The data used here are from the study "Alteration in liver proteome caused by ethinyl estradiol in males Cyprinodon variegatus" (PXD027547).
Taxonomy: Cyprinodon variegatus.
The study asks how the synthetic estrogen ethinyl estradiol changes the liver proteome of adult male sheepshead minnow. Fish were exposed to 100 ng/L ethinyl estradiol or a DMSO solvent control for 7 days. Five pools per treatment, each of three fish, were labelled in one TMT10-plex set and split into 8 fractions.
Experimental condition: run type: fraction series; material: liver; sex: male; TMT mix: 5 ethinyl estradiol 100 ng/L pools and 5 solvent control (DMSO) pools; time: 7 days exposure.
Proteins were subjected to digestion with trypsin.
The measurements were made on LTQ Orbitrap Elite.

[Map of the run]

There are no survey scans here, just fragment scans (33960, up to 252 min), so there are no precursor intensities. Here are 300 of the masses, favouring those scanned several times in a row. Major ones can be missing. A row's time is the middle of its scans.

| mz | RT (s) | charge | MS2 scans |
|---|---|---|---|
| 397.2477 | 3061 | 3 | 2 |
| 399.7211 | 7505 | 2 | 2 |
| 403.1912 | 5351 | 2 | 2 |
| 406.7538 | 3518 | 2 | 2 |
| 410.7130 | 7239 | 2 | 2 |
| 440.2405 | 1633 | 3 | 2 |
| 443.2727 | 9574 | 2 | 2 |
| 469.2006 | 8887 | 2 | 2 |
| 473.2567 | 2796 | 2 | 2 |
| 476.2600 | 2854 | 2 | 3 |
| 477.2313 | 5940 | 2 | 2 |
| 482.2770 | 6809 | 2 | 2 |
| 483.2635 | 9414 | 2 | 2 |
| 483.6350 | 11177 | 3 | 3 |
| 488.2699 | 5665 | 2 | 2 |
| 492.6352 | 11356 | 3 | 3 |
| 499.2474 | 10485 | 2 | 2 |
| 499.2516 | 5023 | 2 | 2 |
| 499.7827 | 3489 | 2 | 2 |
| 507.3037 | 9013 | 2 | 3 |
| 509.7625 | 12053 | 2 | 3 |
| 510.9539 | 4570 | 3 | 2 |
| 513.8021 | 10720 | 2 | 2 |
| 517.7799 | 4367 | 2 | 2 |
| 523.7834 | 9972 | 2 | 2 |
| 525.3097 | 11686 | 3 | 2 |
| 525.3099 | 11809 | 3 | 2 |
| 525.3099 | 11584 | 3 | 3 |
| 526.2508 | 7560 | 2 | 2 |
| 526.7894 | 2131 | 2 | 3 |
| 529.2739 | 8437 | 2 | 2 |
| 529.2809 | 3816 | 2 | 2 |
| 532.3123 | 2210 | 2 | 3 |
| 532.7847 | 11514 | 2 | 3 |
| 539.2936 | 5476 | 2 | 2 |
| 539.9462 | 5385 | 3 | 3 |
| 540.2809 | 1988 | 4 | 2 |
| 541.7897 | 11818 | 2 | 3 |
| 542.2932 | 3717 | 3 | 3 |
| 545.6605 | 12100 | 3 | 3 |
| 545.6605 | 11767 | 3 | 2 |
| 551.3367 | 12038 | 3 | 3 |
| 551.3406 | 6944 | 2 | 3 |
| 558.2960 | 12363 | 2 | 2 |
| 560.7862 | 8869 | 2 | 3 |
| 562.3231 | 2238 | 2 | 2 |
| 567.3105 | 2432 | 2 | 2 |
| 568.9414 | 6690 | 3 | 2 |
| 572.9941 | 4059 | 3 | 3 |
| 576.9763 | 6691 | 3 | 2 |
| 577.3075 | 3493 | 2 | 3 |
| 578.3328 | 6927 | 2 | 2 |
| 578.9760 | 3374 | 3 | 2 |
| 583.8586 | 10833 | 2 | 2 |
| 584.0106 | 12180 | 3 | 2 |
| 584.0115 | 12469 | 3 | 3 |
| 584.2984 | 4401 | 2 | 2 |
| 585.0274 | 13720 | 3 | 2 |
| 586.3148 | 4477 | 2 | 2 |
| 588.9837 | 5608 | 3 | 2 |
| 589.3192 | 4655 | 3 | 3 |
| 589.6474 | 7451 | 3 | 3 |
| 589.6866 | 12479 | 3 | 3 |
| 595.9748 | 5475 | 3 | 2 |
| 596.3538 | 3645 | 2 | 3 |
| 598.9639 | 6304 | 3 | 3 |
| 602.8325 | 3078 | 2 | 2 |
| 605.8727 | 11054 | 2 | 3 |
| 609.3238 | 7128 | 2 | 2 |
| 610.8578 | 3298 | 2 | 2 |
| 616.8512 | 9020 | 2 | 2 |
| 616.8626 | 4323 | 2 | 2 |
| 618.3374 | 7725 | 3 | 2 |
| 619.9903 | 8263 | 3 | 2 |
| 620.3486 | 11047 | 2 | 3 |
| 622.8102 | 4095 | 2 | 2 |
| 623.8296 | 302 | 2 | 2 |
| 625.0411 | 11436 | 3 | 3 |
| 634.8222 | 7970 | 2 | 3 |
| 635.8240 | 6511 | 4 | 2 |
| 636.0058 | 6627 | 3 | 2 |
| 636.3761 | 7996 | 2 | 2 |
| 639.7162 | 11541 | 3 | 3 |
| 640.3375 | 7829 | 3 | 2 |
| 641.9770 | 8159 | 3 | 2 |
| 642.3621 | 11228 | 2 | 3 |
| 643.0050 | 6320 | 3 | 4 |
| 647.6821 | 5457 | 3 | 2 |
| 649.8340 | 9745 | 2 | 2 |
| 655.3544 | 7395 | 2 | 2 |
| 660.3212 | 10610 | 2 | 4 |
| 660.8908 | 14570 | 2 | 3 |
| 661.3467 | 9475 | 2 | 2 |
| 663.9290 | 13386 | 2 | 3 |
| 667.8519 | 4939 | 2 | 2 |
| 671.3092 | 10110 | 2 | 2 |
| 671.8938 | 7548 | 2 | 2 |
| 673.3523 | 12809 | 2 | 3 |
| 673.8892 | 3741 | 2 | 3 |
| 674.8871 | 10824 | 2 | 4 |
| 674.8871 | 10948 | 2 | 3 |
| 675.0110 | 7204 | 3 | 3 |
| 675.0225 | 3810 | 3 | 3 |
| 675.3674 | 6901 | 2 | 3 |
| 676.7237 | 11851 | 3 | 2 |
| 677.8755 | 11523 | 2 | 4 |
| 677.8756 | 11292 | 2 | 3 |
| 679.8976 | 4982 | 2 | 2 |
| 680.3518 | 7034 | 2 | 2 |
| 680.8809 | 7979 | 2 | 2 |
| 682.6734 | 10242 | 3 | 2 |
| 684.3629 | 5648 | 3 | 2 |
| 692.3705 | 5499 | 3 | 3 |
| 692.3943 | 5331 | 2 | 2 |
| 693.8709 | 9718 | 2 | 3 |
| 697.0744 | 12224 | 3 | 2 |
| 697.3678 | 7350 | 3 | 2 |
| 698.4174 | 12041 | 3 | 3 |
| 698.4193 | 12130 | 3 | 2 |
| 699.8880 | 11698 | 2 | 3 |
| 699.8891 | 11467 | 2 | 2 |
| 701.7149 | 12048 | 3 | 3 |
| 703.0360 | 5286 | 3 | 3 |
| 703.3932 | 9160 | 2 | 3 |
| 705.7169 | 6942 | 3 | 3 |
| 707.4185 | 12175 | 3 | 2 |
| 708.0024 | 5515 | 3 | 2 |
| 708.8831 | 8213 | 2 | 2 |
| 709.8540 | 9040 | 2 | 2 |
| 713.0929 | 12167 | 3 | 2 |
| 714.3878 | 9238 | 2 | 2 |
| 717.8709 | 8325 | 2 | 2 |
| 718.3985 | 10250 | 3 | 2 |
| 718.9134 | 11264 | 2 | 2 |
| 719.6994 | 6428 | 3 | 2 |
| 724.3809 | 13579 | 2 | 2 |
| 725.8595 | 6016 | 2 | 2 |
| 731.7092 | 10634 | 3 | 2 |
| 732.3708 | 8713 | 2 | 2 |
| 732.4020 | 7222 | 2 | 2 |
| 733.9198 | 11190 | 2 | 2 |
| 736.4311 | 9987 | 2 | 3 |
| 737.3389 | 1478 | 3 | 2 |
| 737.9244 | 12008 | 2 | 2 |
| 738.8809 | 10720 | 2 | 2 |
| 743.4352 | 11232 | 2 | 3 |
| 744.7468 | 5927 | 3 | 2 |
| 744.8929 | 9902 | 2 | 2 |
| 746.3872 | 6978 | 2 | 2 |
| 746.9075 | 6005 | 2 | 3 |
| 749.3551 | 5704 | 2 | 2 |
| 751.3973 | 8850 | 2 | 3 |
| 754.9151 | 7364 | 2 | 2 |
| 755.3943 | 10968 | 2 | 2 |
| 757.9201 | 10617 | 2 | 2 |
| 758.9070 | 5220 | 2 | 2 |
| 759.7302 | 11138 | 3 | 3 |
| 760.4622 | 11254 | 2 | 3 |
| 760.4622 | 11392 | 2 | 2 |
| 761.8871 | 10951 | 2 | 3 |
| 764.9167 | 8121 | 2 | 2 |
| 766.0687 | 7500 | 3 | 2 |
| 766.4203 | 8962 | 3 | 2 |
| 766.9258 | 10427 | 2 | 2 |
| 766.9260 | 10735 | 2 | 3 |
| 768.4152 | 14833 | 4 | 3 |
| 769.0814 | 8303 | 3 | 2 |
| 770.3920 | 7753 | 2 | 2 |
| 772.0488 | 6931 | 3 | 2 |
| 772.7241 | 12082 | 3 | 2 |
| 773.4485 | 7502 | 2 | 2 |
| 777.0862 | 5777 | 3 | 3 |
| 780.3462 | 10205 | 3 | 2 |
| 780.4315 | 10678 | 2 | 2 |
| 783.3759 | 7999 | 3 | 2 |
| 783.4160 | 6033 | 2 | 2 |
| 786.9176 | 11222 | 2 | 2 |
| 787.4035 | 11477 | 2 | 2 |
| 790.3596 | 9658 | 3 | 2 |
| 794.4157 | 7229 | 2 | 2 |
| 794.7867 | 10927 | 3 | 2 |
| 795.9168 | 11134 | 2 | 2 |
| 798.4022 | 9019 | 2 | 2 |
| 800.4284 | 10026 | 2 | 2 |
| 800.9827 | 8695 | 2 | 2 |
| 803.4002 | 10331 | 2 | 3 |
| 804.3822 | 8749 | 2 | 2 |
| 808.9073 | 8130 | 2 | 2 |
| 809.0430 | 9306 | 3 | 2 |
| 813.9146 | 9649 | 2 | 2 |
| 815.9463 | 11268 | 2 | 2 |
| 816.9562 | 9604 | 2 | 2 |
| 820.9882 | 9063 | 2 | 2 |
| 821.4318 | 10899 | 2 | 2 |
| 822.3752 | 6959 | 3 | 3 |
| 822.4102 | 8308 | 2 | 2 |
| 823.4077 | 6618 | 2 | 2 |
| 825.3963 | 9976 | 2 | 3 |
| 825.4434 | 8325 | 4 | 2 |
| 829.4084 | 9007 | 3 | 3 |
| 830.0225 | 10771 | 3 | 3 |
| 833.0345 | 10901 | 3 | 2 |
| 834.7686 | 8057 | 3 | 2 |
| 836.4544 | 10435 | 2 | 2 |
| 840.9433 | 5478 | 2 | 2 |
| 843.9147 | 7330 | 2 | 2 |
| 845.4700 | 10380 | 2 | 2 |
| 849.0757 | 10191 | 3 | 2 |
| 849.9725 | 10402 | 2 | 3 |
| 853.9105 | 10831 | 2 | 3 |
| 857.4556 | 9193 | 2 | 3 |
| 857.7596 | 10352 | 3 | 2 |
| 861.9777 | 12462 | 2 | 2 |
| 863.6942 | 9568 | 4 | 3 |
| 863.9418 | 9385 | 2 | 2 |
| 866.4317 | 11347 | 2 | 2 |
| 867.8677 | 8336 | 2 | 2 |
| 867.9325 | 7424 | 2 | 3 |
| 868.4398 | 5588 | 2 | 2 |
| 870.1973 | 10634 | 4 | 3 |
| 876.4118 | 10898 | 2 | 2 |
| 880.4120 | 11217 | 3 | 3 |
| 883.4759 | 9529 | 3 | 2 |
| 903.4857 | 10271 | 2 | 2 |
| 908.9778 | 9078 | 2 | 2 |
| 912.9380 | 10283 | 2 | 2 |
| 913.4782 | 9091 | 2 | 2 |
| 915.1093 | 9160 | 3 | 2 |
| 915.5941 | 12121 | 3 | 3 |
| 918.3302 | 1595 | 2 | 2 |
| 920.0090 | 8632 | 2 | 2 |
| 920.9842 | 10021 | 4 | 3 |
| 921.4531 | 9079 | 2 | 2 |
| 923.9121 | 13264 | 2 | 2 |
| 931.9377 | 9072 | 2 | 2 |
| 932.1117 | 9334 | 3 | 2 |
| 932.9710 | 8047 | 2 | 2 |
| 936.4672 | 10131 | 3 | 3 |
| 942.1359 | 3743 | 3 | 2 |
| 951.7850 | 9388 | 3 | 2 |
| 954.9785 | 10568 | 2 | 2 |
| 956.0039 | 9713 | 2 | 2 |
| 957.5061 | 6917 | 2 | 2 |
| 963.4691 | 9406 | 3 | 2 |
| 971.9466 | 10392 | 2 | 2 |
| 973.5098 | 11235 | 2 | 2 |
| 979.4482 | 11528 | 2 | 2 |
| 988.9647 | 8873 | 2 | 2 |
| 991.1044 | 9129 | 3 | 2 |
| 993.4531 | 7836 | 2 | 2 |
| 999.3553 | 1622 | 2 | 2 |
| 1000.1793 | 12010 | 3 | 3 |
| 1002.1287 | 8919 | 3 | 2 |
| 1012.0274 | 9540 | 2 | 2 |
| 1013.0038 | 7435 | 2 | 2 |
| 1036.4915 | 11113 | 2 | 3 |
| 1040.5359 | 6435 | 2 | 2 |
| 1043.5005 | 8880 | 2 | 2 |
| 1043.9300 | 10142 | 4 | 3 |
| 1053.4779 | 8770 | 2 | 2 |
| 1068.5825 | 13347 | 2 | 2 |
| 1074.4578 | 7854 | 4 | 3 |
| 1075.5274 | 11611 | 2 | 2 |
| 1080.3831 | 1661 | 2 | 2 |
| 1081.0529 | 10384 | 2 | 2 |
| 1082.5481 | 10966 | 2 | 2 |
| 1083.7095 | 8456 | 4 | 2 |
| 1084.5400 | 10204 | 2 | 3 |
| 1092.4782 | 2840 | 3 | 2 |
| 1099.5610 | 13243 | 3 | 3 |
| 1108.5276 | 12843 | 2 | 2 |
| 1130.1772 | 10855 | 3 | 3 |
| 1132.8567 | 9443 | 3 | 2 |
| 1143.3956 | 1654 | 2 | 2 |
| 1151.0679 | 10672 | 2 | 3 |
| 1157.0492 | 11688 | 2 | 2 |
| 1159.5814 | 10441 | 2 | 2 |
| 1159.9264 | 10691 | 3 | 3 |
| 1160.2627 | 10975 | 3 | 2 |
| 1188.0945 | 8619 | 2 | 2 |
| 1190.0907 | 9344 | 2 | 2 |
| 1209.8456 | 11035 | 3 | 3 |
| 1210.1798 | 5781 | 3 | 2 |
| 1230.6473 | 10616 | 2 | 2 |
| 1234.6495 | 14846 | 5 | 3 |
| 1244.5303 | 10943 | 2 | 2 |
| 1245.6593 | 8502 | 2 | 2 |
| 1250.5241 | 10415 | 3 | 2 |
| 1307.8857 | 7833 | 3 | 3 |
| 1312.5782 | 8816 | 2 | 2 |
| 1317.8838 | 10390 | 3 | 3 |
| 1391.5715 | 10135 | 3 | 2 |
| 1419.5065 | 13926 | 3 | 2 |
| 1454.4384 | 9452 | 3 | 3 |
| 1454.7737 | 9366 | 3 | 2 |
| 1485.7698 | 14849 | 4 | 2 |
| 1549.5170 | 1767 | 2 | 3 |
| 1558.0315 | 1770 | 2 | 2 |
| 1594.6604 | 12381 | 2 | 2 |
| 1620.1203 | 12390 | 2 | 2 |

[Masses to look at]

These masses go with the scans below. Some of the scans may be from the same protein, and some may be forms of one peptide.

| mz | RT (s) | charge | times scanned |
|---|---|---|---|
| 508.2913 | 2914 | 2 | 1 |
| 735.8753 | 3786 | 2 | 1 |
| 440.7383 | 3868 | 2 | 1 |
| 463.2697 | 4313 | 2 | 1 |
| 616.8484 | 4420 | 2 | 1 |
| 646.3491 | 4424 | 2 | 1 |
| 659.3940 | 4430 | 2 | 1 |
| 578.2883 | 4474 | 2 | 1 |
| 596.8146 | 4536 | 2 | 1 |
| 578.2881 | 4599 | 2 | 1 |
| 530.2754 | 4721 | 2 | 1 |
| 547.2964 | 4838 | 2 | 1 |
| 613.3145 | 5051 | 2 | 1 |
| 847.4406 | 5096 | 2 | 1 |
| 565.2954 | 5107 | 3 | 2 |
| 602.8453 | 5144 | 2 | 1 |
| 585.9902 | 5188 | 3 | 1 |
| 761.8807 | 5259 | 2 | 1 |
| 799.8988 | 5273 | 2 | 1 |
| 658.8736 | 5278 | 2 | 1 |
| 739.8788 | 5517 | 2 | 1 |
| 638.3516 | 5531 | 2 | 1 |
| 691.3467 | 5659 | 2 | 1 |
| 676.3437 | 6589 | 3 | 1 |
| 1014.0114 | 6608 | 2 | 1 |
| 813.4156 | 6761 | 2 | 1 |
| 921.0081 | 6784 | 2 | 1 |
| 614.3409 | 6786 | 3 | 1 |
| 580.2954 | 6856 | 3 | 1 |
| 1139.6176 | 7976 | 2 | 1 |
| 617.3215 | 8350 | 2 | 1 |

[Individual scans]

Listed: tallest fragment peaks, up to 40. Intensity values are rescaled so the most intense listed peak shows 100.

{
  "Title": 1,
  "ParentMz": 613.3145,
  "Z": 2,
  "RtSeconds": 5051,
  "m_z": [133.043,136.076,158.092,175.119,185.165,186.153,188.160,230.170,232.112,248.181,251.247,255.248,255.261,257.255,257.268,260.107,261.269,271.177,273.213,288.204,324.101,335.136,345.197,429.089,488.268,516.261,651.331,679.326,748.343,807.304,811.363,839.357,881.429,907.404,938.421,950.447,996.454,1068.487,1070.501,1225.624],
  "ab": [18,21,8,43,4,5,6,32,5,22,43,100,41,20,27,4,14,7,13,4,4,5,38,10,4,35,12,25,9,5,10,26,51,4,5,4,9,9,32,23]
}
Peptide candidates:
- [TMT6plex]-N[Deamidated]GNYC[Carbamidomethyl]VLR	0.99
Peak assignments:
881.429	y_7
175.119	y_1
345.197	b_1
516.261	b_3
230.170	intact tag
839.357	b_5
679.326	b_4
1225.624	parent
136.076	Imm-Y
133.043	Imm-C(cam)
651.331	a_4
811.363	a_5
158.092	y_1-NH3
271.177	y_2-NH3
938.421	b_6
335.136	int. GNY
488.268	a_3
288.204	y_2

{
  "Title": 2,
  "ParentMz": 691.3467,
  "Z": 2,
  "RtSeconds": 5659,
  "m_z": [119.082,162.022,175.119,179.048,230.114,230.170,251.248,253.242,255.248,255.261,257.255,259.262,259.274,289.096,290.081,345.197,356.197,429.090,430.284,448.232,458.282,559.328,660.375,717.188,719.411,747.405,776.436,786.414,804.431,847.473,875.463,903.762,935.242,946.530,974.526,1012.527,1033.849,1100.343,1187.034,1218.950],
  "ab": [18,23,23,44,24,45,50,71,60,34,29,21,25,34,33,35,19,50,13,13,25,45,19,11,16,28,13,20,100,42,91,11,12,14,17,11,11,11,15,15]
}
Peptide candidates:
- [TMT6plex]-DLTTSGAVTQC[Carbamidomethyl]	0.99
Peak assignments:
804.431	b_6
875.463	b_7
559.328	b_3
230.170	intact tag
179.048	y_1
847.473	a_7
345.197	b_1
289.096	y_2-H2O
290.081	y_2-NH3
747.405	b_5
458.282	b_2
786.414	b_6-H2O
660.375	b_4
974.526	b_8
719.411	a_5
430.284	a_2
776.436	a_6

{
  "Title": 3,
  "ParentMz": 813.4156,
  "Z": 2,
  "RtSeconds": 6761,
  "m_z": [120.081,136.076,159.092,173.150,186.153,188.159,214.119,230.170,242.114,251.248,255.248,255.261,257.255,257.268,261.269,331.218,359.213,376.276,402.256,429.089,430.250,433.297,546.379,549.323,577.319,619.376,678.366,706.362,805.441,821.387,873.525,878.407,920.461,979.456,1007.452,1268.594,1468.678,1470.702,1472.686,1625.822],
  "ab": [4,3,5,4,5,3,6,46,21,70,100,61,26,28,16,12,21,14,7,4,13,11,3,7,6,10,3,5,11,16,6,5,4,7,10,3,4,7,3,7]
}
Peptide candidates:
- [TMT6plex]-EAFEDGEWGK[TMT6plex]	0.99
Peak assignments:
230.170	intact tag
359.213	b_1
821.387	b_5
376.276	y_1
430.250	b_2
331.218	a_1
805.441	y_5
433.297	y_2
1007.452	b_7
619.376	y_3
549.323	a_3
979.456	a_7
402.256	a_2
1625.822	parent
577.319	b_3
878.407	b_6
706.362	b_4
159.092	Imm-W
120.081	Imm-F
920.461	y_6
678.366	a_4

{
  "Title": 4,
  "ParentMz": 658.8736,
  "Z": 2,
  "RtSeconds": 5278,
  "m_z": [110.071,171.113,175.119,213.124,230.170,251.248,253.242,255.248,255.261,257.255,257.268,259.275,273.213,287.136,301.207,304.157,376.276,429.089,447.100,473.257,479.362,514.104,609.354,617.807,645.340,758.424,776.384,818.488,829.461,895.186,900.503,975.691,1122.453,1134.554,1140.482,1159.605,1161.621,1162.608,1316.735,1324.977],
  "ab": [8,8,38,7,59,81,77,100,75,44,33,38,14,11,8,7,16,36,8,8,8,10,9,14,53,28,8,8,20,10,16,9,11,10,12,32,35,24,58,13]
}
Peptide candidates:
- [TMT6plex]-ASEGAIAAIER	0.99
Peak assignments:
230.170	intact tag
1316.735	parent
645.340	b_5
175.119	y_1
758.424	b_6
829.461	b_7
900.503	b_8
273.213	a_1
287.136	y_2-NH3
301.207	b_1
304.157	y_2

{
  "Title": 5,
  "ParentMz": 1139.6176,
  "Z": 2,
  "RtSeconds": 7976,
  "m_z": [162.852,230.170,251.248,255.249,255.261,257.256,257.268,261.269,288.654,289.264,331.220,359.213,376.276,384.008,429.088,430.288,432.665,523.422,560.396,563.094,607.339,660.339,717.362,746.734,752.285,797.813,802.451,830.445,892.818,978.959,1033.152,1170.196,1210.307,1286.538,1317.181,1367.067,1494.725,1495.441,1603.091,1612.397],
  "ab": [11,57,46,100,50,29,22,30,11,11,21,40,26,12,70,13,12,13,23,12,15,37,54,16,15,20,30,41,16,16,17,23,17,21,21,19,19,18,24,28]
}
Peptide candidates:
- [TMT6plex]-EVSDGIIAPGYEEEALK[TMT6plex]	0.90
Peak assignments:
230.170	intact tag
717.362	b_5
830.445	b_6
359.213	b_1
660.339	b_4
802.451	a_6
376.276	y_1
560.396	y_3
331.220	a_1
430.288	a_2

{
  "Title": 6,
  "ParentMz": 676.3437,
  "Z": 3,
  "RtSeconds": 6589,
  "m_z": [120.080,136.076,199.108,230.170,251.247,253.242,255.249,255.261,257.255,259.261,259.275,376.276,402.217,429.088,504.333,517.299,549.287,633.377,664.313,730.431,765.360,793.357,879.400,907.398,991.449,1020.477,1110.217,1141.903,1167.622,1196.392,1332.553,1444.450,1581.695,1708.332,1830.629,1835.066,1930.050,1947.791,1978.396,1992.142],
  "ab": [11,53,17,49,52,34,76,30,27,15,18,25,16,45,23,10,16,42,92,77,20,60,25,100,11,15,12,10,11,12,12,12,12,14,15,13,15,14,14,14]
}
Peptide candidates:
- [TMT6plex]-GDFDENLNYPEQK[TMT6plex]	0.99
Peak assignments:
907.398	b_6
664.313	b_4
730.431	y_4
793.357	b_5
136.076	Imm-Y
230.170	intact tag
633.377	y_3
879.400	a_6
376.276	y_1
504.333	y_2
765.360	a_5
402.217	b_2
549.287	b_3
1020.477	b_7
120.080	Imm-F

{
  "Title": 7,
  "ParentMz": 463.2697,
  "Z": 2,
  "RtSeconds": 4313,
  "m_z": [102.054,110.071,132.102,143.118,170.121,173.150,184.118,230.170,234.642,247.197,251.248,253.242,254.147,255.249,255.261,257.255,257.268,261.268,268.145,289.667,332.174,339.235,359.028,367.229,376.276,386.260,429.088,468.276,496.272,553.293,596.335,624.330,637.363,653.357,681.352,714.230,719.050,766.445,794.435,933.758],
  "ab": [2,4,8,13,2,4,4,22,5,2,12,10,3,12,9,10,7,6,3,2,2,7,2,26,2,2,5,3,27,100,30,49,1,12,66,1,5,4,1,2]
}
Peptide candidates:
- [TMT6plex]-HEGAGIL	0.98
Peak assignments:
553.293	b_3
681.352	b_5
624.330	b_4
596.335	a_4
496.272	b_2
367.229	b_1
230.170	intact tag
653.357	a_5
132.102	y_1
339.235	a_1
766.445	a_6
110.071	Imm-H
468.276	a_2
102.054	Imm-E
332.174	b_5-H2O 2+
794.435	b_6

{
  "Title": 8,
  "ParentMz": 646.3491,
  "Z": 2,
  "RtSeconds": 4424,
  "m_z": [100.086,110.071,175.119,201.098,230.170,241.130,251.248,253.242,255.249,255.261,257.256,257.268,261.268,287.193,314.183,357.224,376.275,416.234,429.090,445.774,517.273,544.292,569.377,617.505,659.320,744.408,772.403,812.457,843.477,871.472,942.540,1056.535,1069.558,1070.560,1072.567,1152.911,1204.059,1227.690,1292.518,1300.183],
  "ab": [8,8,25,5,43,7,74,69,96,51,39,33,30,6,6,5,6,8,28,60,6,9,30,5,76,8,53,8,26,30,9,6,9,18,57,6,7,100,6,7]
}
Peptide candidates:
- [TMT6plex]-GEQDLVVM[Oxidation]R	0.99
Peak assignments:
659.320	b_4
772.403	b_5
230.170	intact tag
871.472	b_6
569.377	y_5-CH4SO
843.477	a_6
175.119	y_1
544.292	b_3
416.234	b_2
812.457	y_7-CH4SO
744.408	a_5
287.193	b_1
357.224	y_3-CH4SO

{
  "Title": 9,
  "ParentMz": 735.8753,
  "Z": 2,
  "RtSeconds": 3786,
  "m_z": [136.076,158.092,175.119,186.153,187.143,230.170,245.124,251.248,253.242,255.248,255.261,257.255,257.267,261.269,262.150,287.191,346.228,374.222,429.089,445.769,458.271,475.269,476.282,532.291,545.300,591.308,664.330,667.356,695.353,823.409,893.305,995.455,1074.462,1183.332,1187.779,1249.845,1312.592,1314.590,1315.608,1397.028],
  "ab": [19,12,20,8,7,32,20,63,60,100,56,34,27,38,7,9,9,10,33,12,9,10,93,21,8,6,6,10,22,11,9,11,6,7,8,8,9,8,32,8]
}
Peptide candidates:
- [TMT6plex]-GSTGYQGN[Deamidated]TLSR	0.90
Peak assignments:
476.282	y_4
230.170	intact tag
695.353	b_5
532.291	b_4
245.124	y_2-NH3
175.119	y_1
136.076	Imm-Y
158.092	y_1-NH3
823.409	b_6
995.455	b_8
374.222	b_2
475.269	b_3
667.356	a_5
458.271	y_4-H2O
287.191	b_1
346.228	a_2
262.150	y_2
591.308	y_5

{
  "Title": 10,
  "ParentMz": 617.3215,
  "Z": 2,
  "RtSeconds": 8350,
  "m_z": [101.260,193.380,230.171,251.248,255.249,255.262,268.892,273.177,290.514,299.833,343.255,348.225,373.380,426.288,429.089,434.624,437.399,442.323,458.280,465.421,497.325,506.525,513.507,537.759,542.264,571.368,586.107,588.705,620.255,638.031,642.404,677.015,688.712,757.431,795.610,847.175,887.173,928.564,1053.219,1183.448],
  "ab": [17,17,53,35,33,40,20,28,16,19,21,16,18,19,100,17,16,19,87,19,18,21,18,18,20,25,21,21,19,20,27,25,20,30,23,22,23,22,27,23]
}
Peptide candidates:
- [TMT6plex]-IN[Deamidated]IADC[Carbamidomethyl]GQL	0.99
Peak assignments:
458.280	b_2
230.171	intact tag
757.431	b_5
642.404	b_4
571.368	b_3
343.255	b_1

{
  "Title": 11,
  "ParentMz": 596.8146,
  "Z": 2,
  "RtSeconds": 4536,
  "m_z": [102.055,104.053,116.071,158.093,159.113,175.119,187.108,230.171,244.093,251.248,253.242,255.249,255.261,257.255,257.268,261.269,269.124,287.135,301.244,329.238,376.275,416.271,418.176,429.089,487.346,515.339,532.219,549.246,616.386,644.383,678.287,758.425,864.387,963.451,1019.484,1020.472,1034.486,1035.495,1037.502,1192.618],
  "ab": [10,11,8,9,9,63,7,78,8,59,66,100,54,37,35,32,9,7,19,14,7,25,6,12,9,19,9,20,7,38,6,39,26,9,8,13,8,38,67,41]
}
Peptide candidates:
- [TMT6plex]-VSVENMER	0.99
Peak assignments:
230.171	intact tag
175.119	y_1
1192.618	parent
758.425	b_5
644.383	b_4
864.387	y_7
416.271	b_2
549.246	y_4
301.244	a_1
515.339	b_3
329.238	b_1
104.053	Imm-M
102.055	Imm-E
532.219	y_4-NH3
158.093	y_1-NH3
487.346	a_3
287.135	y_2-NH3
616.386	a_4
678.287	y_5
418.176	y_3-NH3

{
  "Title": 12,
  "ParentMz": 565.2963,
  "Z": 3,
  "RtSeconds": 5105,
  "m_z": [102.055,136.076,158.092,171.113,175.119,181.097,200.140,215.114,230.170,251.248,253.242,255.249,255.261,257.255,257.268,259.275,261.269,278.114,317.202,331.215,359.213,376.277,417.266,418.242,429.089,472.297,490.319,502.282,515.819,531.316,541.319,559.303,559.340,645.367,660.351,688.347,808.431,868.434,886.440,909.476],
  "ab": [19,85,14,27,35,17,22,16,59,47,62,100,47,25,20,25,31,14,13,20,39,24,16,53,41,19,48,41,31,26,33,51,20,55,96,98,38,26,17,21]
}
Peptide candidates:
- [TMT6plex]-SQGGEPTYNISVGR	0.99
Peak assignments:
688.347	b_5
660.351	a_5
136.076	Imm-Y
230.170	intact tag
645.367	y_6
418.242	y_4
559.303	b_4
502.282	b_3
808.431	y_7
175.119	y_1
868.434	b_7-H2O
909.476	y_8
102.055	Imm-E
886.440	b_7
215.114	y_2-NH3
417.266	a_2
278.114	int. YN
158.092	y_1-NH3
317.202	b_1

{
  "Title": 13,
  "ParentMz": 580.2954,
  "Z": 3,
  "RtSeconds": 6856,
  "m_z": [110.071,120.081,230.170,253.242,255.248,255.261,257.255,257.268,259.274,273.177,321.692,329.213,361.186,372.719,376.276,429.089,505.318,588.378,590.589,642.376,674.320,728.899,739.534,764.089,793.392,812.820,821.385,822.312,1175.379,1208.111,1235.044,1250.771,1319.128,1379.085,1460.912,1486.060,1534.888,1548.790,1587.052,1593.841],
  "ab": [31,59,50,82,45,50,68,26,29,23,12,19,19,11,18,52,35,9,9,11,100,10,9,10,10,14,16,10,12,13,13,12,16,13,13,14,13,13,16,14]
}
Peptide candidates:
- [TMT6plex]-DVDDFFEHEK[TMT6plex]	0.99
Peak assignments:
674.320	b_4
120.081	Imm-F
230.170	intact tag
505.318	y_2
110.071	Imm-H
376.276	y_1
821.385	b_5
321.692	y_3 2+
642.376	y_3
793.392	a_5

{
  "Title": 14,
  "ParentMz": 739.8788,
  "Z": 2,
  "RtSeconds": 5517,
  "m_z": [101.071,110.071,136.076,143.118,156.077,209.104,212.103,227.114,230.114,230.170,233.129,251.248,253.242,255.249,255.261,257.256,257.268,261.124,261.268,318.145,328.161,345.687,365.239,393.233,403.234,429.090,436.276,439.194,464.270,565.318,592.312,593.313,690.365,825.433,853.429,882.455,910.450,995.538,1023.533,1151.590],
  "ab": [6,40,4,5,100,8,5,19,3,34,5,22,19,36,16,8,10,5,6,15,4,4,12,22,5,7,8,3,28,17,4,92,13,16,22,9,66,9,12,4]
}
Peptide candidates:
- [TMT6plex]-YAEPYGIQTAH	0.99
Peak assignments:
156.077	y_1
593.313	b_3
910.450	b_6
110.071	Imm-H
230.170	intact tag
464.270	b_2
393.233	b_1
853.429	b_5
227.114	y_2
565.318	a_3
825.433	a_5
318.145	int. PYG
690.365	b_4
1023.533	b_7
365.239	a_1
995.538	a_7
882.455	a_6
209.104	y_2-H2O
436.276	a_2
101.071	Imm-Q
212.103	int. QT-H2O
233.129	int. PY-CO
261.124	int. PY
136.076	Imm-Y
1151.590	b_8
328.161	y_3
230.114	int. QT
439.194	y_4-NH3

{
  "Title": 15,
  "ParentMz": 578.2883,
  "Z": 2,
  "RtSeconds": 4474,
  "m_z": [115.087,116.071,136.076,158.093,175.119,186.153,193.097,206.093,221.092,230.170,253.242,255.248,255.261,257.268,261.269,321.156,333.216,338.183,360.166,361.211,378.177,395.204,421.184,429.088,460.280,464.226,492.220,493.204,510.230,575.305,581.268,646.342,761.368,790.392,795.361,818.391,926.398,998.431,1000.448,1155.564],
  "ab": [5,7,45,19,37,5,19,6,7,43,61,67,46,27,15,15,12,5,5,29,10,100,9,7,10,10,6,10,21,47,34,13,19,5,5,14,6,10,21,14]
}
Peptide candidates:
- [TMT6plex]-MVDAN[Deamidated]GYR	0.99
Peak assignments:
395.204	y_3
575.305	b_3
136.076	Imm-Y
230.170	intact tag
175.119	y_1
581.268	y_5
361.211	b_1
510.230	y_4
193.097	int. GY-CO
761.368	b_5
158.093	y_1-NH3
321.156	y_2-NH3
1155.564	parent
818.391	b_6
646.342	b_4
333.216	a_1
460.280	b_2
493.204	y_4-NH3
378.177	y_3-NH3
221.092	int. GY
492.220	y_4-H2O
790.392	a_6
795.361	y_7
338.183	y_2

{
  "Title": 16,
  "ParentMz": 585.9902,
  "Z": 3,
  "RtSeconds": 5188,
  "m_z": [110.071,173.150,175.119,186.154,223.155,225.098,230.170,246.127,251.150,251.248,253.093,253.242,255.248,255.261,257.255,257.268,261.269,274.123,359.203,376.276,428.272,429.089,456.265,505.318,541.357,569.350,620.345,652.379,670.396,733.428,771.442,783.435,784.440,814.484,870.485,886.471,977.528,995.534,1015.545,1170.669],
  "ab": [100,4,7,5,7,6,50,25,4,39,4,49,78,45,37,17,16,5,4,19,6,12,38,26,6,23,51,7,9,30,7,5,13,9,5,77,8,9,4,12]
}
Peptide candidates:
- [TMT6plex]-PEITTDHLDEK[TMT6plex]	0.99
Peak assignments:
110.071	Imm-H
886.471	b_6
620.345	y_3
230.170	intact tag
456.265	b_2
733.428	y_4
505.318	y_2
569.350	b_3
376.276	y_1
670.396	b_4
223.155	int. HL-CO
771.442	b_5
652.379	b_4-H2O
428.272	a_2
541.357	a_3
225.098	int. DH-CO
870.485	y_5
253.093	int. DH
251.150	int. HL

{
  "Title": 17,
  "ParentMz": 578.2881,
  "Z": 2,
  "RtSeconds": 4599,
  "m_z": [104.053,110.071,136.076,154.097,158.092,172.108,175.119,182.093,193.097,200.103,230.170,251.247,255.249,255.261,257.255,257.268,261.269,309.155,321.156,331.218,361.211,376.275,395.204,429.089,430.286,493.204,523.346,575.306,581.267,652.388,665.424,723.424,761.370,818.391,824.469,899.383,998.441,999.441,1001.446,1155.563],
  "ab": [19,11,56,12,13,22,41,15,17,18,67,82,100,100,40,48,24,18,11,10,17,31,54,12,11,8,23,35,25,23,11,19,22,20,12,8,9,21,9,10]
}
Same precursor as scan 15, but 2 min later. Recurring here: scan 15's b_1, b_3, b_5, b_6, y_1, y_3 and y_5.
Peptide candidates:
- [TMT6plex]-MVDAN[Deamidated]GYR	0.99
Peak assignments:
230.170	intact tag
136.076	Imm-Y
395.204	y_3
175.119	y_1
575.306	b_3
581.267	y_5
761.370	b_5
818.391	b_6
104.053	Imm-M
361.211	b_1
158.092	y_1-NH3
321.156	y_2-NH3
1155.563	parent
493.204	y_4-NH3

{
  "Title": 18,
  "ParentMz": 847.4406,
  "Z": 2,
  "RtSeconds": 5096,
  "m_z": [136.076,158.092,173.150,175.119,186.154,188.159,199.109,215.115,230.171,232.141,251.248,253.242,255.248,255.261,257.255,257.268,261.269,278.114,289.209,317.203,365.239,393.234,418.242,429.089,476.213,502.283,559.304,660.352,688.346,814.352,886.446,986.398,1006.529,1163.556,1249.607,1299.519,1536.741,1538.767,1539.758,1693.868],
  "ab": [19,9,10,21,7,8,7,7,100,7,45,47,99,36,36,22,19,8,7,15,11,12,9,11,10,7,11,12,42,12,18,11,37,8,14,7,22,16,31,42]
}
The same neutral mass as scan 12, at another charge and at about the same time. The peaks in common include that scan's b_1, b_3, b_4, b_5, b_7, y_1 and y_4.
Peptide candidates:
- [TMT6plex]-SQGGEPTYNISVGR	0.99
Peak assignments:
230.171	intact tag
1693.868	parent
688.346	b_5
1006.529	y_9
175.119	y_1
136.076	Imm-Y
886.446	b_7
317.203	b_1
1249.607	y_12
660.352	a_5
559.304	b_4
476.213	int. PTYN
158.092	y_1-NH3
418.242	y_4
1163.556	b_9
502.283	b_3
289.209	a_1
232.141	y_2
215.115	y_2-NH3

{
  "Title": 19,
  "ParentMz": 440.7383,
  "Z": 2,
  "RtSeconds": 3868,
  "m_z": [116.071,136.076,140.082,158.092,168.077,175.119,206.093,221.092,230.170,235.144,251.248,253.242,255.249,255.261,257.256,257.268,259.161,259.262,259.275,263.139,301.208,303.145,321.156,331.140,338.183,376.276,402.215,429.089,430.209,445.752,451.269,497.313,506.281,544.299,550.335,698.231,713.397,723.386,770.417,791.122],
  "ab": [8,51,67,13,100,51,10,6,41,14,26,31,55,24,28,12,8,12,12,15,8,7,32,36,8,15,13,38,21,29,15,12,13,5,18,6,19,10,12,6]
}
Peptide candidates: unknown

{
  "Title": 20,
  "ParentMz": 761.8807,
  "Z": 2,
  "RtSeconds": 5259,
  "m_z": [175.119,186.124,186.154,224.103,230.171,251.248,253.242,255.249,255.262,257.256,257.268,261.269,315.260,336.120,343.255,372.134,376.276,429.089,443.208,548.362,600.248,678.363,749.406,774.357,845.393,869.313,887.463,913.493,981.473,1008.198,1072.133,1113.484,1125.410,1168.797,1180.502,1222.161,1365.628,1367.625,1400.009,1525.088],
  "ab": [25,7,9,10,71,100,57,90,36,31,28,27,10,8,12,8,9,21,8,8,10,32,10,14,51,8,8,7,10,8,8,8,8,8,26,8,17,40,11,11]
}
Peptide candidates:
- [TMT6plex]-LGYDAPGC[Carbamidomethyl]GVER	0.75
Peak assignments:
230.171	intact tag
845.393	y_8
678.363	b_4
1180.502	y_11
175.119	y_1
774.357	y_7
343.255	b_1
315.260	a_1
600.248	int. PGC[Carbamidomethyl]GVE
749.406	b_5
336.120	int. GYD
372.134	int. PGC[Carbamidomethyl]G

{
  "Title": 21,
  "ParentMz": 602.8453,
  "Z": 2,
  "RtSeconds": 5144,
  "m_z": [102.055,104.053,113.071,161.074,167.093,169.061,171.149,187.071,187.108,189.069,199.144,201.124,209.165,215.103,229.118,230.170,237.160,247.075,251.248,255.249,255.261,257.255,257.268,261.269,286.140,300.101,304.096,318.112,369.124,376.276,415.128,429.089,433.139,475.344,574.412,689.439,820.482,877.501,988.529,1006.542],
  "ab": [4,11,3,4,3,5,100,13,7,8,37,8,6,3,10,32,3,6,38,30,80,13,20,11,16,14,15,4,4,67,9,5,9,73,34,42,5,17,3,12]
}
Peptide candidates:
- VVEGMDVVK[TMT6plex]	0.99
Peak assignments:
171.149	a_2
475.344	y_2
376.276	y_1
689.439	y_4
199.144	b_2
574.412	y_3
230.170	intact tag
877.501	y_6
286.140	int. VEG
304.096	int. GMD
300.101	int. EGM-H2O
187.071	int. EG
1006.542	y_7
104.053	Imm-M
229.118	int. VE
433.139	int. EGMD
201.124	int. VE-CO
189.069	int. GM
187.108	int. DV-CO
247.075	int. MD
169.061	int. EG-H2O
820.482	y_5
318.112	int. EGM
102.055	Imm-E
161.074	int. GM-CO
215.103	int. DV
988.529	y_7-H2O

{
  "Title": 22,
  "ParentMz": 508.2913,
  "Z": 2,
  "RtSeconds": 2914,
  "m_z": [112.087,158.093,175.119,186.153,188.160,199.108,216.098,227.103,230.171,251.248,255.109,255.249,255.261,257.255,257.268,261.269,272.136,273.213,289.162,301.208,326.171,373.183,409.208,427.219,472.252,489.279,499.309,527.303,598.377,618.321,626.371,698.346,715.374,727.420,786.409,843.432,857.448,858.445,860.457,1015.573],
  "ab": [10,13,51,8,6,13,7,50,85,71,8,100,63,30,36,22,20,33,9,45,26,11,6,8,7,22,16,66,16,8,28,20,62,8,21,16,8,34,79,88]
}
Peptide candidates:
- [TMT6plex]-APEVTNR	0.99
Peak assignments:
1015.573	parent
230.171	intact tag
527.303	b_3
715.374	y_6
175.119	y_1
301.208	b_1
273.213	a_1
626.371	b_4
326.171	int. PEV
489.279	y_4
698.346	y_6-NH3
272.136	y_2-NH3
499.309	a_3
598.377	a_4
158.093	y_1-NH3
373.183	y_3-NH3
112.087	Imm-R-NH3
289.162	y_2
618.321	y_5
727.420	b_5
427.219	int. PEVT
472.252	y_4-NH3

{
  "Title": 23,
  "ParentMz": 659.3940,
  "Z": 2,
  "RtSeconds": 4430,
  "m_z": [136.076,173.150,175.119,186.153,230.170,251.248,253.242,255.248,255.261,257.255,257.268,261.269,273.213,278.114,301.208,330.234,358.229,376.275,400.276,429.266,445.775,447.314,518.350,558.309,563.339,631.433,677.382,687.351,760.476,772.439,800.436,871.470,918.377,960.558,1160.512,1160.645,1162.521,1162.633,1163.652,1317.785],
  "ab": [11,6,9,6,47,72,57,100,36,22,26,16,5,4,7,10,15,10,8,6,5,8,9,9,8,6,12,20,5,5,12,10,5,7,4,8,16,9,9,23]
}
Peptide candidates:
- [TMT6plex]-QAEELAAK[TMT6plex]	0.99
Peak assignments:
230.170	intact tag
1317.785	parent
687.351	b_4
358.229	b_1
800.436	b_5
376.275	y_1
330.234	a_1
871.470	b_6
558.309	b_3
518.350	y_3
447.314	y_2
960.558	y_7
429.266	b_2
631.433	y_4
772.439	a_5
760.476	y_5

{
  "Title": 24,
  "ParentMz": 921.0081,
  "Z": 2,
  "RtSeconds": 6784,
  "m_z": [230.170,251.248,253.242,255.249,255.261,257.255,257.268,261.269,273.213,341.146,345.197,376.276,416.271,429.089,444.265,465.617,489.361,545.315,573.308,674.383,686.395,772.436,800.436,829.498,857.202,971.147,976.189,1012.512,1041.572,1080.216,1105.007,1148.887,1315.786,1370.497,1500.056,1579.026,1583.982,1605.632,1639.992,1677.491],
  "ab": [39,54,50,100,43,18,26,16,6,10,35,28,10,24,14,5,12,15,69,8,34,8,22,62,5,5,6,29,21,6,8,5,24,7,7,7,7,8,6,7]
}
Peptide candidates:
- [TMT6plex]-DVELNPDPNEIK[TMT6plex]	0.99
Peak assignments:
573.308	b_3
829.498	y_5
230.170	intact tag
345.197	b_1
686.395	b_4
1012.512	b_7
376.276	y_1
800.436	b_5
1041.572	y_7
545.315	a_3
444.265	b_2
489.361	y_2
416.271	a_2
341.146	int. PNE
772.436	a_5

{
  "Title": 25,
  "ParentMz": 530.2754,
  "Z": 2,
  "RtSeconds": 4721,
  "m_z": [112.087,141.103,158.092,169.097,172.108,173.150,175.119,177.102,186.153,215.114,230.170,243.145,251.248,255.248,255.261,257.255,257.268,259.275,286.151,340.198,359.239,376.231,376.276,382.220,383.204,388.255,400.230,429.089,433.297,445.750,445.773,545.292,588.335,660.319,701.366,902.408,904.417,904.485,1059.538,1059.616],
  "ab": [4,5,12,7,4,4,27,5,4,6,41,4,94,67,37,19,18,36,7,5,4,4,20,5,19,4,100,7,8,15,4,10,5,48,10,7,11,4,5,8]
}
Peptide candidates:
- [TMT6plex]-WEDPAGR	0.90
Peak assignments:
400.230	y_4
660.319	b_3
230.170	intact tag
175.119	y_1
383.204	y_4-NH3
158.092	y_1-NH3
545.292	b_2
286.151	y_3-NH3
215.114	y_2-NH3
382.220	y_4-H2O
1059.538	parent
388.255	a_1
112.087	Imm-R-NH3

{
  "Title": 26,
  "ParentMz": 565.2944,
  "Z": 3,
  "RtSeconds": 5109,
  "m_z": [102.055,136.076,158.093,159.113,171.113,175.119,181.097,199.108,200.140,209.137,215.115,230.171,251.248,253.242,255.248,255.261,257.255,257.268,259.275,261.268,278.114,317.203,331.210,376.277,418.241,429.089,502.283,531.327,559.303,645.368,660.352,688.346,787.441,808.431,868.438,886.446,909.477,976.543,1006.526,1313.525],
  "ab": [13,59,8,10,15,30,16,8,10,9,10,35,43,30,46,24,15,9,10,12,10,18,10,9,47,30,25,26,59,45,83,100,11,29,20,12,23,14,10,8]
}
Same neutral mass as scan 18, in a different charge state and at about the same time. Shared peaks include scan 18's b_1, b_3, b_4, b_5, b_7, y_1, y_4 and y_9.
Peptide candidates:
- [TMT6plex]-SQGGEPTYNISVGR	0.99
Peak assignments:
688.346	b_5
660.352	a_5
136.076	Imm-Y
559.303	b_4
418.241	y_4
645.368	y_6
230.171	intact tag
175.119	y_1
808.431	y_7
531.327	y_5
502.283	b_3
909.477	y_8
868.438	b_7-H2O
317.203	b_1
181.097	int. PT-H2O
171.113	int. PT-CO
102.055	Imm-E
886.446	b_7
278.114	int. YN
1006.526	y_9
331.210	y_3
215.115	y_2-NH3
158.093	y_1-NH3
199.108	int. PT

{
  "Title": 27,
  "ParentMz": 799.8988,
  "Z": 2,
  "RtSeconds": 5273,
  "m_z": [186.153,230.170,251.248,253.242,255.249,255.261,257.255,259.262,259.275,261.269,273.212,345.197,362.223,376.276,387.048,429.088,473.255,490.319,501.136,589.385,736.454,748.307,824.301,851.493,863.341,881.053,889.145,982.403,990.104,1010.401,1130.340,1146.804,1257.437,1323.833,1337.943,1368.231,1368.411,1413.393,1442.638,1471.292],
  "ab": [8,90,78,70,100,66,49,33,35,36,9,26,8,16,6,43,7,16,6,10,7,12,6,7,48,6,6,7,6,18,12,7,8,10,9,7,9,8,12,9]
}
Peptide candidates:
- [TMT6plex]-DQC[Carbamidomethyl]DDFVNK[TMT6plex]	0.99
Peak assignments:
230.170	intact tag
863.341	b_5
345.197	b_1
1010.401	b_6
490.319	y_2
376.276	y_1
748.307	b_4
589.385	y_3
736.454	y_4
473.255	b_2

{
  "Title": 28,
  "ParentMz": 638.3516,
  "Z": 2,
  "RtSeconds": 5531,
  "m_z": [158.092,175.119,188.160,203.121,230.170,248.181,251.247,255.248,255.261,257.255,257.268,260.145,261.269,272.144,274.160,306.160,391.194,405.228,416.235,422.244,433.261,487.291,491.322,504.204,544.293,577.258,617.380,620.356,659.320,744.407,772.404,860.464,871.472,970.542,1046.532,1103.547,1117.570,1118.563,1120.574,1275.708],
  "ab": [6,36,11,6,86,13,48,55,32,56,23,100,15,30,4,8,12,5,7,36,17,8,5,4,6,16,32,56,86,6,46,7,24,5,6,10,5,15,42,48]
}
Compared with scan 8, the neutral mass is about 16.00 Da lighter. Recurring here: that scan's b_2, b_3, b_4, b_5, b_6 and y_1.
Peptide candidates:
- [TMT6plex]-GEQDLVVMR	0.99
Peak assignments:
230.170	intact tag
659.320	b_4
772.404	b_5
175.119	y_1
617.380	y_5
871.472	b_6
306.160	y_2
860.464	y_7
416.235	b_2
158.092	y_1-NH3
744.407	a_5
544.293	b_3
970.542	b_7
405.228	y_3

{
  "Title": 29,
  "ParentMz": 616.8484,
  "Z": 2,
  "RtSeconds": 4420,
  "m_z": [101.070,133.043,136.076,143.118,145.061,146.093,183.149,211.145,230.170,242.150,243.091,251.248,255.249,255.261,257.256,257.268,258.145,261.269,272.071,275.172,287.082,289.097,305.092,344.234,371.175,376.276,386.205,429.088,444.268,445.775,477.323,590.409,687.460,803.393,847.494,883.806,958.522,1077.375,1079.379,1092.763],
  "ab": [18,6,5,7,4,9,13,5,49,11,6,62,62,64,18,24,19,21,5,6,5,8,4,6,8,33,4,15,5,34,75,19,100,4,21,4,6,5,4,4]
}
Peptide candidates:
- SGIQC[Carbamidomethyl]PITK[TMT6plex]	0.99
Peak assignments:
687.460	y_4
477.323	y_2
230.170	intact tag
376.276	y_1
847.494	y_5
258.145	b_3
590.409	y_3
101.070	Imm-Q
371.175	int. C[Carbamidomethyl]PI
133.043	Imm-C(cam)
958.522	y_6-NH3
344.234	y_4 2+
145.061	b_2
386.205	b_4

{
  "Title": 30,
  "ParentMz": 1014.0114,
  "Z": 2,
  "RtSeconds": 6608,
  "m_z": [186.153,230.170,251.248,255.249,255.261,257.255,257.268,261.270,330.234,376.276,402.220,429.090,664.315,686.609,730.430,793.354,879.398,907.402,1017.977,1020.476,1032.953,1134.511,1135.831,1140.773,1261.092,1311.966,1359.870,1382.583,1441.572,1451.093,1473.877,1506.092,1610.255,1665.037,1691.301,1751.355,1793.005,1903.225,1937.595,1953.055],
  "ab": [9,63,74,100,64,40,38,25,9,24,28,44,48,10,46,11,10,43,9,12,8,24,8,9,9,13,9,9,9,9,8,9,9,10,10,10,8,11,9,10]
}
The same neutral mass as scan 6, in a different charge state and at about the same time. Recurring here: scan 6's b_2, b_4, b_5, b_6, b_7, y_1 and y_4.
Peptide candidates:
- [TMT6plex]-GDFDENLNYPEQK[TMT6plex]	0.99
Peak assignments:
230.170	intact tag
664.315	b_4
730.430	y_4
907.402	b_6
402.220	b_2
376.276	y_1
1020.476	b_7
793.354	b_5

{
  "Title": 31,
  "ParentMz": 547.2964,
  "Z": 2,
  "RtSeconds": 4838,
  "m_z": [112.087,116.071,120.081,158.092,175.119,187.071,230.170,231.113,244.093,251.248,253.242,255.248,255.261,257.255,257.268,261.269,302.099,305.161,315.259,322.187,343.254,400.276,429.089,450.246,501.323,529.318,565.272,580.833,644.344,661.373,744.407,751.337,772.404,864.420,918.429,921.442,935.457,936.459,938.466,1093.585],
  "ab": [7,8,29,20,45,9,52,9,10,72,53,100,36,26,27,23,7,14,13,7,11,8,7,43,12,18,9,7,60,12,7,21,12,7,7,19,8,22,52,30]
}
Peptide candidates:
- [TMT6plex]-IGEDQFR	0.99
Peak assignments:
644.344	b_4
230.170	intact tag
175.119	y_1
450.246	y_3
1093.585	parent
120.081	Imm-F
751.337	y_6
158.092	y_1-NH3
529.318	b_3
305.161	y_2-NH3
315.259	a_1
772.404	b_5
501.323	a_3
343.254	b_1
565.272	y_4
400.276	b_2
302.099	int. GED
322.187	y_2
744.407	a_5
112.087	Imm-R-NH3

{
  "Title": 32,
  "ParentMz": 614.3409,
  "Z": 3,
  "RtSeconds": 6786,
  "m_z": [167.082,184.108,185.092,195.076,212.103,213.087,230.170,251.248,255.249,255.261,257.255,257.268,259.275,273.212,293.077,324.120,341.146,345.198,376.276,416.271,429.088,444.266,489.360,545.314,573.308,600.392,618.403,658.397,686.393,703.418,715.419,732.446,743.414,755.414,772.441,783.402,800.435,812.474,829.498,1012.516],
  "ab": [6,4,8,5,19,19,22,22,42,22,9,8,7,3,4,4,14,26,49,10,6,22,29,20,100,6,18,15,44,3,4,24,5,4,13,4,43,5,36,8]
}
Same neutral mass as scan 24, in a different charge state and at about the same time. The peaks in common include scan 24's b_2, b_3, b_4, b_5, b_7, y_1, y_2 and y_5.
Peptide candidates:
- [TMT6plex]-DVELNPDPNEIK[TMT6plex]	0.99
Peak assignments:
573.308	b_3
376.276	y_1
686.393	b_4
800.435	b_5
829.498	y_5
489.360	y_2
345.198	b_1
732.446	y_4
230.170	intact tag
444.266	b_2
545.314	a_3
213.087	int. PD
212.103	int. NP
618.403	y_3
658.397	a_4
341.146	int. PNE
772.441	a_5
416.271	a_2
1012.516	b_7
185.092	int. PD-CO
600.392	y_3-H2O
812.474	y_5-NH3
715.419	y_4-NH3
783.402	b_5-NH3
184.108	int. NP-CO

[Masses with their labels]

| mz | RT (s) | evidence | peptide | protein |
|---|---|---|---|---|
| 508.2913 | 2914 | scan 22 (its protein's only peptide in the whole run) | [TMT6plex]-APEVTNR | Coatomer subunit epsilon (A0A3Q2G5P0) (rests on one peptide) |
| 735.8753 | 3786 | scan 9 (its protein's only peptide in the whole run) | [TMT6plex]-GSTGYQGN[Deamidated]TLSR | CIAPIN1 (rests on one peptide) |
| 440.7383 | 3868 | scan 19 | unknown | - |
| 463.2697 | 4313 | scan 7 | [TMT6plex]-HEGAGIL | Peptidyl-prolyl cis-trans isomerase (A0A3Q2CMC8) |
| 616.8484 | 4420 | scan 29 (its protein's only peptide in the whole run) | SGIQC[Carbamidomethyl]PITK[TMT6plex] | NPC intracellular cholesterol transporter 2 (A0A3Q2G757) (rests on one peptide) |
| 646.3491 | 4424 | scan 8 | [TMT6plex]-GEQDLVVM[Oxidation]R | Alpha-aminoadipic semialdehyde synthase, mitochondrial (A0A3Q2FFP1) |
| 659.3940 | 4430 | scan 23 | [TMT6plex]-QAEELAAK[TMT6plex] | Alpha-aminoadipic semialdehyde synthase, mitochondrial (A0A3Q2FFP1) |
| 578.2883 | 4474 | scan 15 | [TMT6plex]-MVDAN[Deamidated]GYR | Alpha-aminoadipic semialdehyde synthase, mitochondrial (A0A3Q2FFP1) |
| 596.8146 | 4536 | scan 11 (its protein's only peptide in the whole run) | [TMT6plex]-VSVENMER | CIAPIN1 (rests on one peptide) |
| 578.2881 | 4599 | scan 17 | [TMT6plex]-MVDAN[Deamidated]GYR | Alpha-aminoadipic semialdehyde synthase, mitochondrial (A0A3Q2FFP1) |
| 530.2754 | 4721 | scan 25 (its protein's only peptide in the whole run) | [TMT6plex]-WEDPAGR | Family with sequence similarity 120 member C (A0A3Q2CRZ1) (rests on one peptide) |
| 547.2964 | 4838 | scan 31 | [TMT6plex]-IGEDQFR | Alpha-aminoadipic semialdehyde synthase, mitochondrial (A0A3Q2FFP1) |
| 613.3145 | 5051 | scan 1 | [TMT6plex]-N[Deamidated]GNYC[Carbamidomethyl]VLR | Bifunctional purine biosynthesis protein ATIC (A0A3Q2CR96) |
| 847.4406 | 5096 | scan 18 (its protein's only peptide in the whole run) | [TMT6plex]-SQGGEPTYNISVGR | Profilin (A0A3Q2CN37) (rests on one peptide) |
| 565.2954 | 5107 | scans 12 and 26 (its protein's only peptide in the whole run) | [TMT6plex]-SQGGEPTYNISVGR | Profilin (A0A3Q2CN37) (rests on one peptide) |
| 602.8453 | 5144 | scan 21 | VVEGMDVVK[TMT6plex] | Peptidyl-prolyl cis-trans isomerase (A0A3Q2CMC8) |
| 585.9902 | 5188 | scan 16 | [TMT6plex]-PEITTDHLDEK[TMT6plex] | isopentenyl-diphosphate Delta-isomerase (A0A3Q2DI79) |
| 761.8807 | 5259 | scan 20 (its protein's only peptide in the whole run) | [TMT6plex]-LGYDAPGC[Carbamidomethyl]GVER (uncertain) | m7GpppX diphosphatase (A0A3Q2CUI5), if the peptide is right (rests on one peptide) |
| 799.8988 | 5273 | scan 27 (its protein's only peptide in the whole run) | [TMT6plex]-DQC[Carbamidomethyl]DDFVNK[TMT6plex] | Surfactant protein Bb (A0A3Q2EJG6) (rests on one peptide) |
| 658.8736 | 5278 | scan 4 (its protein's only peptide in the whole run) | [TMT6plex]-ASEGAIAAIER | Large ribosomal subunit protein uL15m (A0A3Q2CQH4) (rests on one peptide) |
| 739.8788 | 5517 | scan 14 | [TMT6plex]-YAEPYGIQTAH | Alpha-aminoadipic semialdehyde synthase, mitochondrial (A0A3Q2FFP1) |
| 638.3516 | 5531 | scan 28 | [TMT6plex]-GEQDLVVMR | Alpha-aminoadipic semialdehyde synthase, mitochondrial (A0A3Q2FFP1) |
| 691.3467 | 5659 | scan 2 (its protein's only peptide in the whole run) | [TMT6plex]-DLTTSGAVTQC[Carbamidomethyl] | 60S ribosomal protein L18a (A0A3Q2DED9) (rests on one peptide) |
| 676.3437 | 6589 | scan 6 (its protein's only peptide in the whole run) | [TMT6plex]-GDFDENLNYPEQK[TMT6plex] | Vacuolar protein sorting-associated protein 29 (A0A3Q2DBW8) (rests on one peptide) |
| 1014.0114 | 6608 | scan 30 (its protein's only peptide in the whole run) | [TMT6plex]-GDFDENLNYPEQK[TMT6plex] | Vacuolar protein sorting-associated protein 29 (A0A3Q2DBW8) (rests on one peptide) |
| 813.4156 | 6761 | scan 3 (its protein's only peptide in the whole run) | [TMT6plex]-EAFEDGEWGK[TMT6plex] | Aldehyde dehydrogenase domain-containing protein (A0A3Q2FSW7) (rests on one peptide) |
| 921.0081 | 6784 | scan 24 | [TMT6plex]-DVELNPDPNEIK[TMT6plex] | isopentenyl-diphosphate Delta-isomerase (A0A3Q2DI79) |
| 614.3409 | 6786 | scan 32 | [TMT6plex]-DVELNPDPNEIK[TMT6plex] | isopentenyl-diphosphate Delta-isomerase (A0A3Q2DI79) |
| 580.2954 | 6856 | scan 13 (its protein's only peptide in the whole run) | [TMT6plex]-DVDDFFEHEK[TMT6plex] | Sorting nexin 6 (A0A3Q2FMF5) (rests on one peptide) |
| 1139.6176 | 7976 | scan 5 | [TMT6plex]-EVSDGIIAPGYEEEALK[TMT6plex] | Bifunctional purine biosynthesis protein ATIC (A0A3Q2CR96) |
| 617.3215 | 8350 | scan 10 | [TMT6plex]-IN[Deamidated]IADC[Carbamidomethyl]GQL | Peptidyl-prolyl cis-trans isomerase (A0A3Q2CMC8) |

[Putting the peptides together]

- Scans 1 and 5: 2 peptides of Bifunctional purine biosynthesis protein ATIC (A0A3Q2CR96). These scans cover residues 336-352 and 359-366 of its 591 residues.
- Scans 7, 10 and 21: 3 peptides of Peptidyl-prolyl cis-trans isomerase (A0A3Q2CMC8). These scans cover residues 92-98, 132-140 and 156-164 of its 164 residues.
- Scans 8, 14, 15, 17, 23, 28 and 31: 5 peptides of Alpha-aminoadipic semialdehyde synthase, mitochondrial (A0A3Q2FFP1). These scans cover residues 89-96, 466-473, 659-669, 738-744 and 782-790 of its 877 residues.
- Scans 9 and 11: 2 peptides of Anamorsin (CIAPIN1, A0A3Q2G0S1). These scans cover residues 42-49 and 143-154 of its 311 residues.
- Scans 16, 24 and 32: 2 peptides of isopentenyl-diphosphate Delta-isomerase (A0A3Q2DI79). These scans cover residues 64-74 and 220-231 of its 289 residues.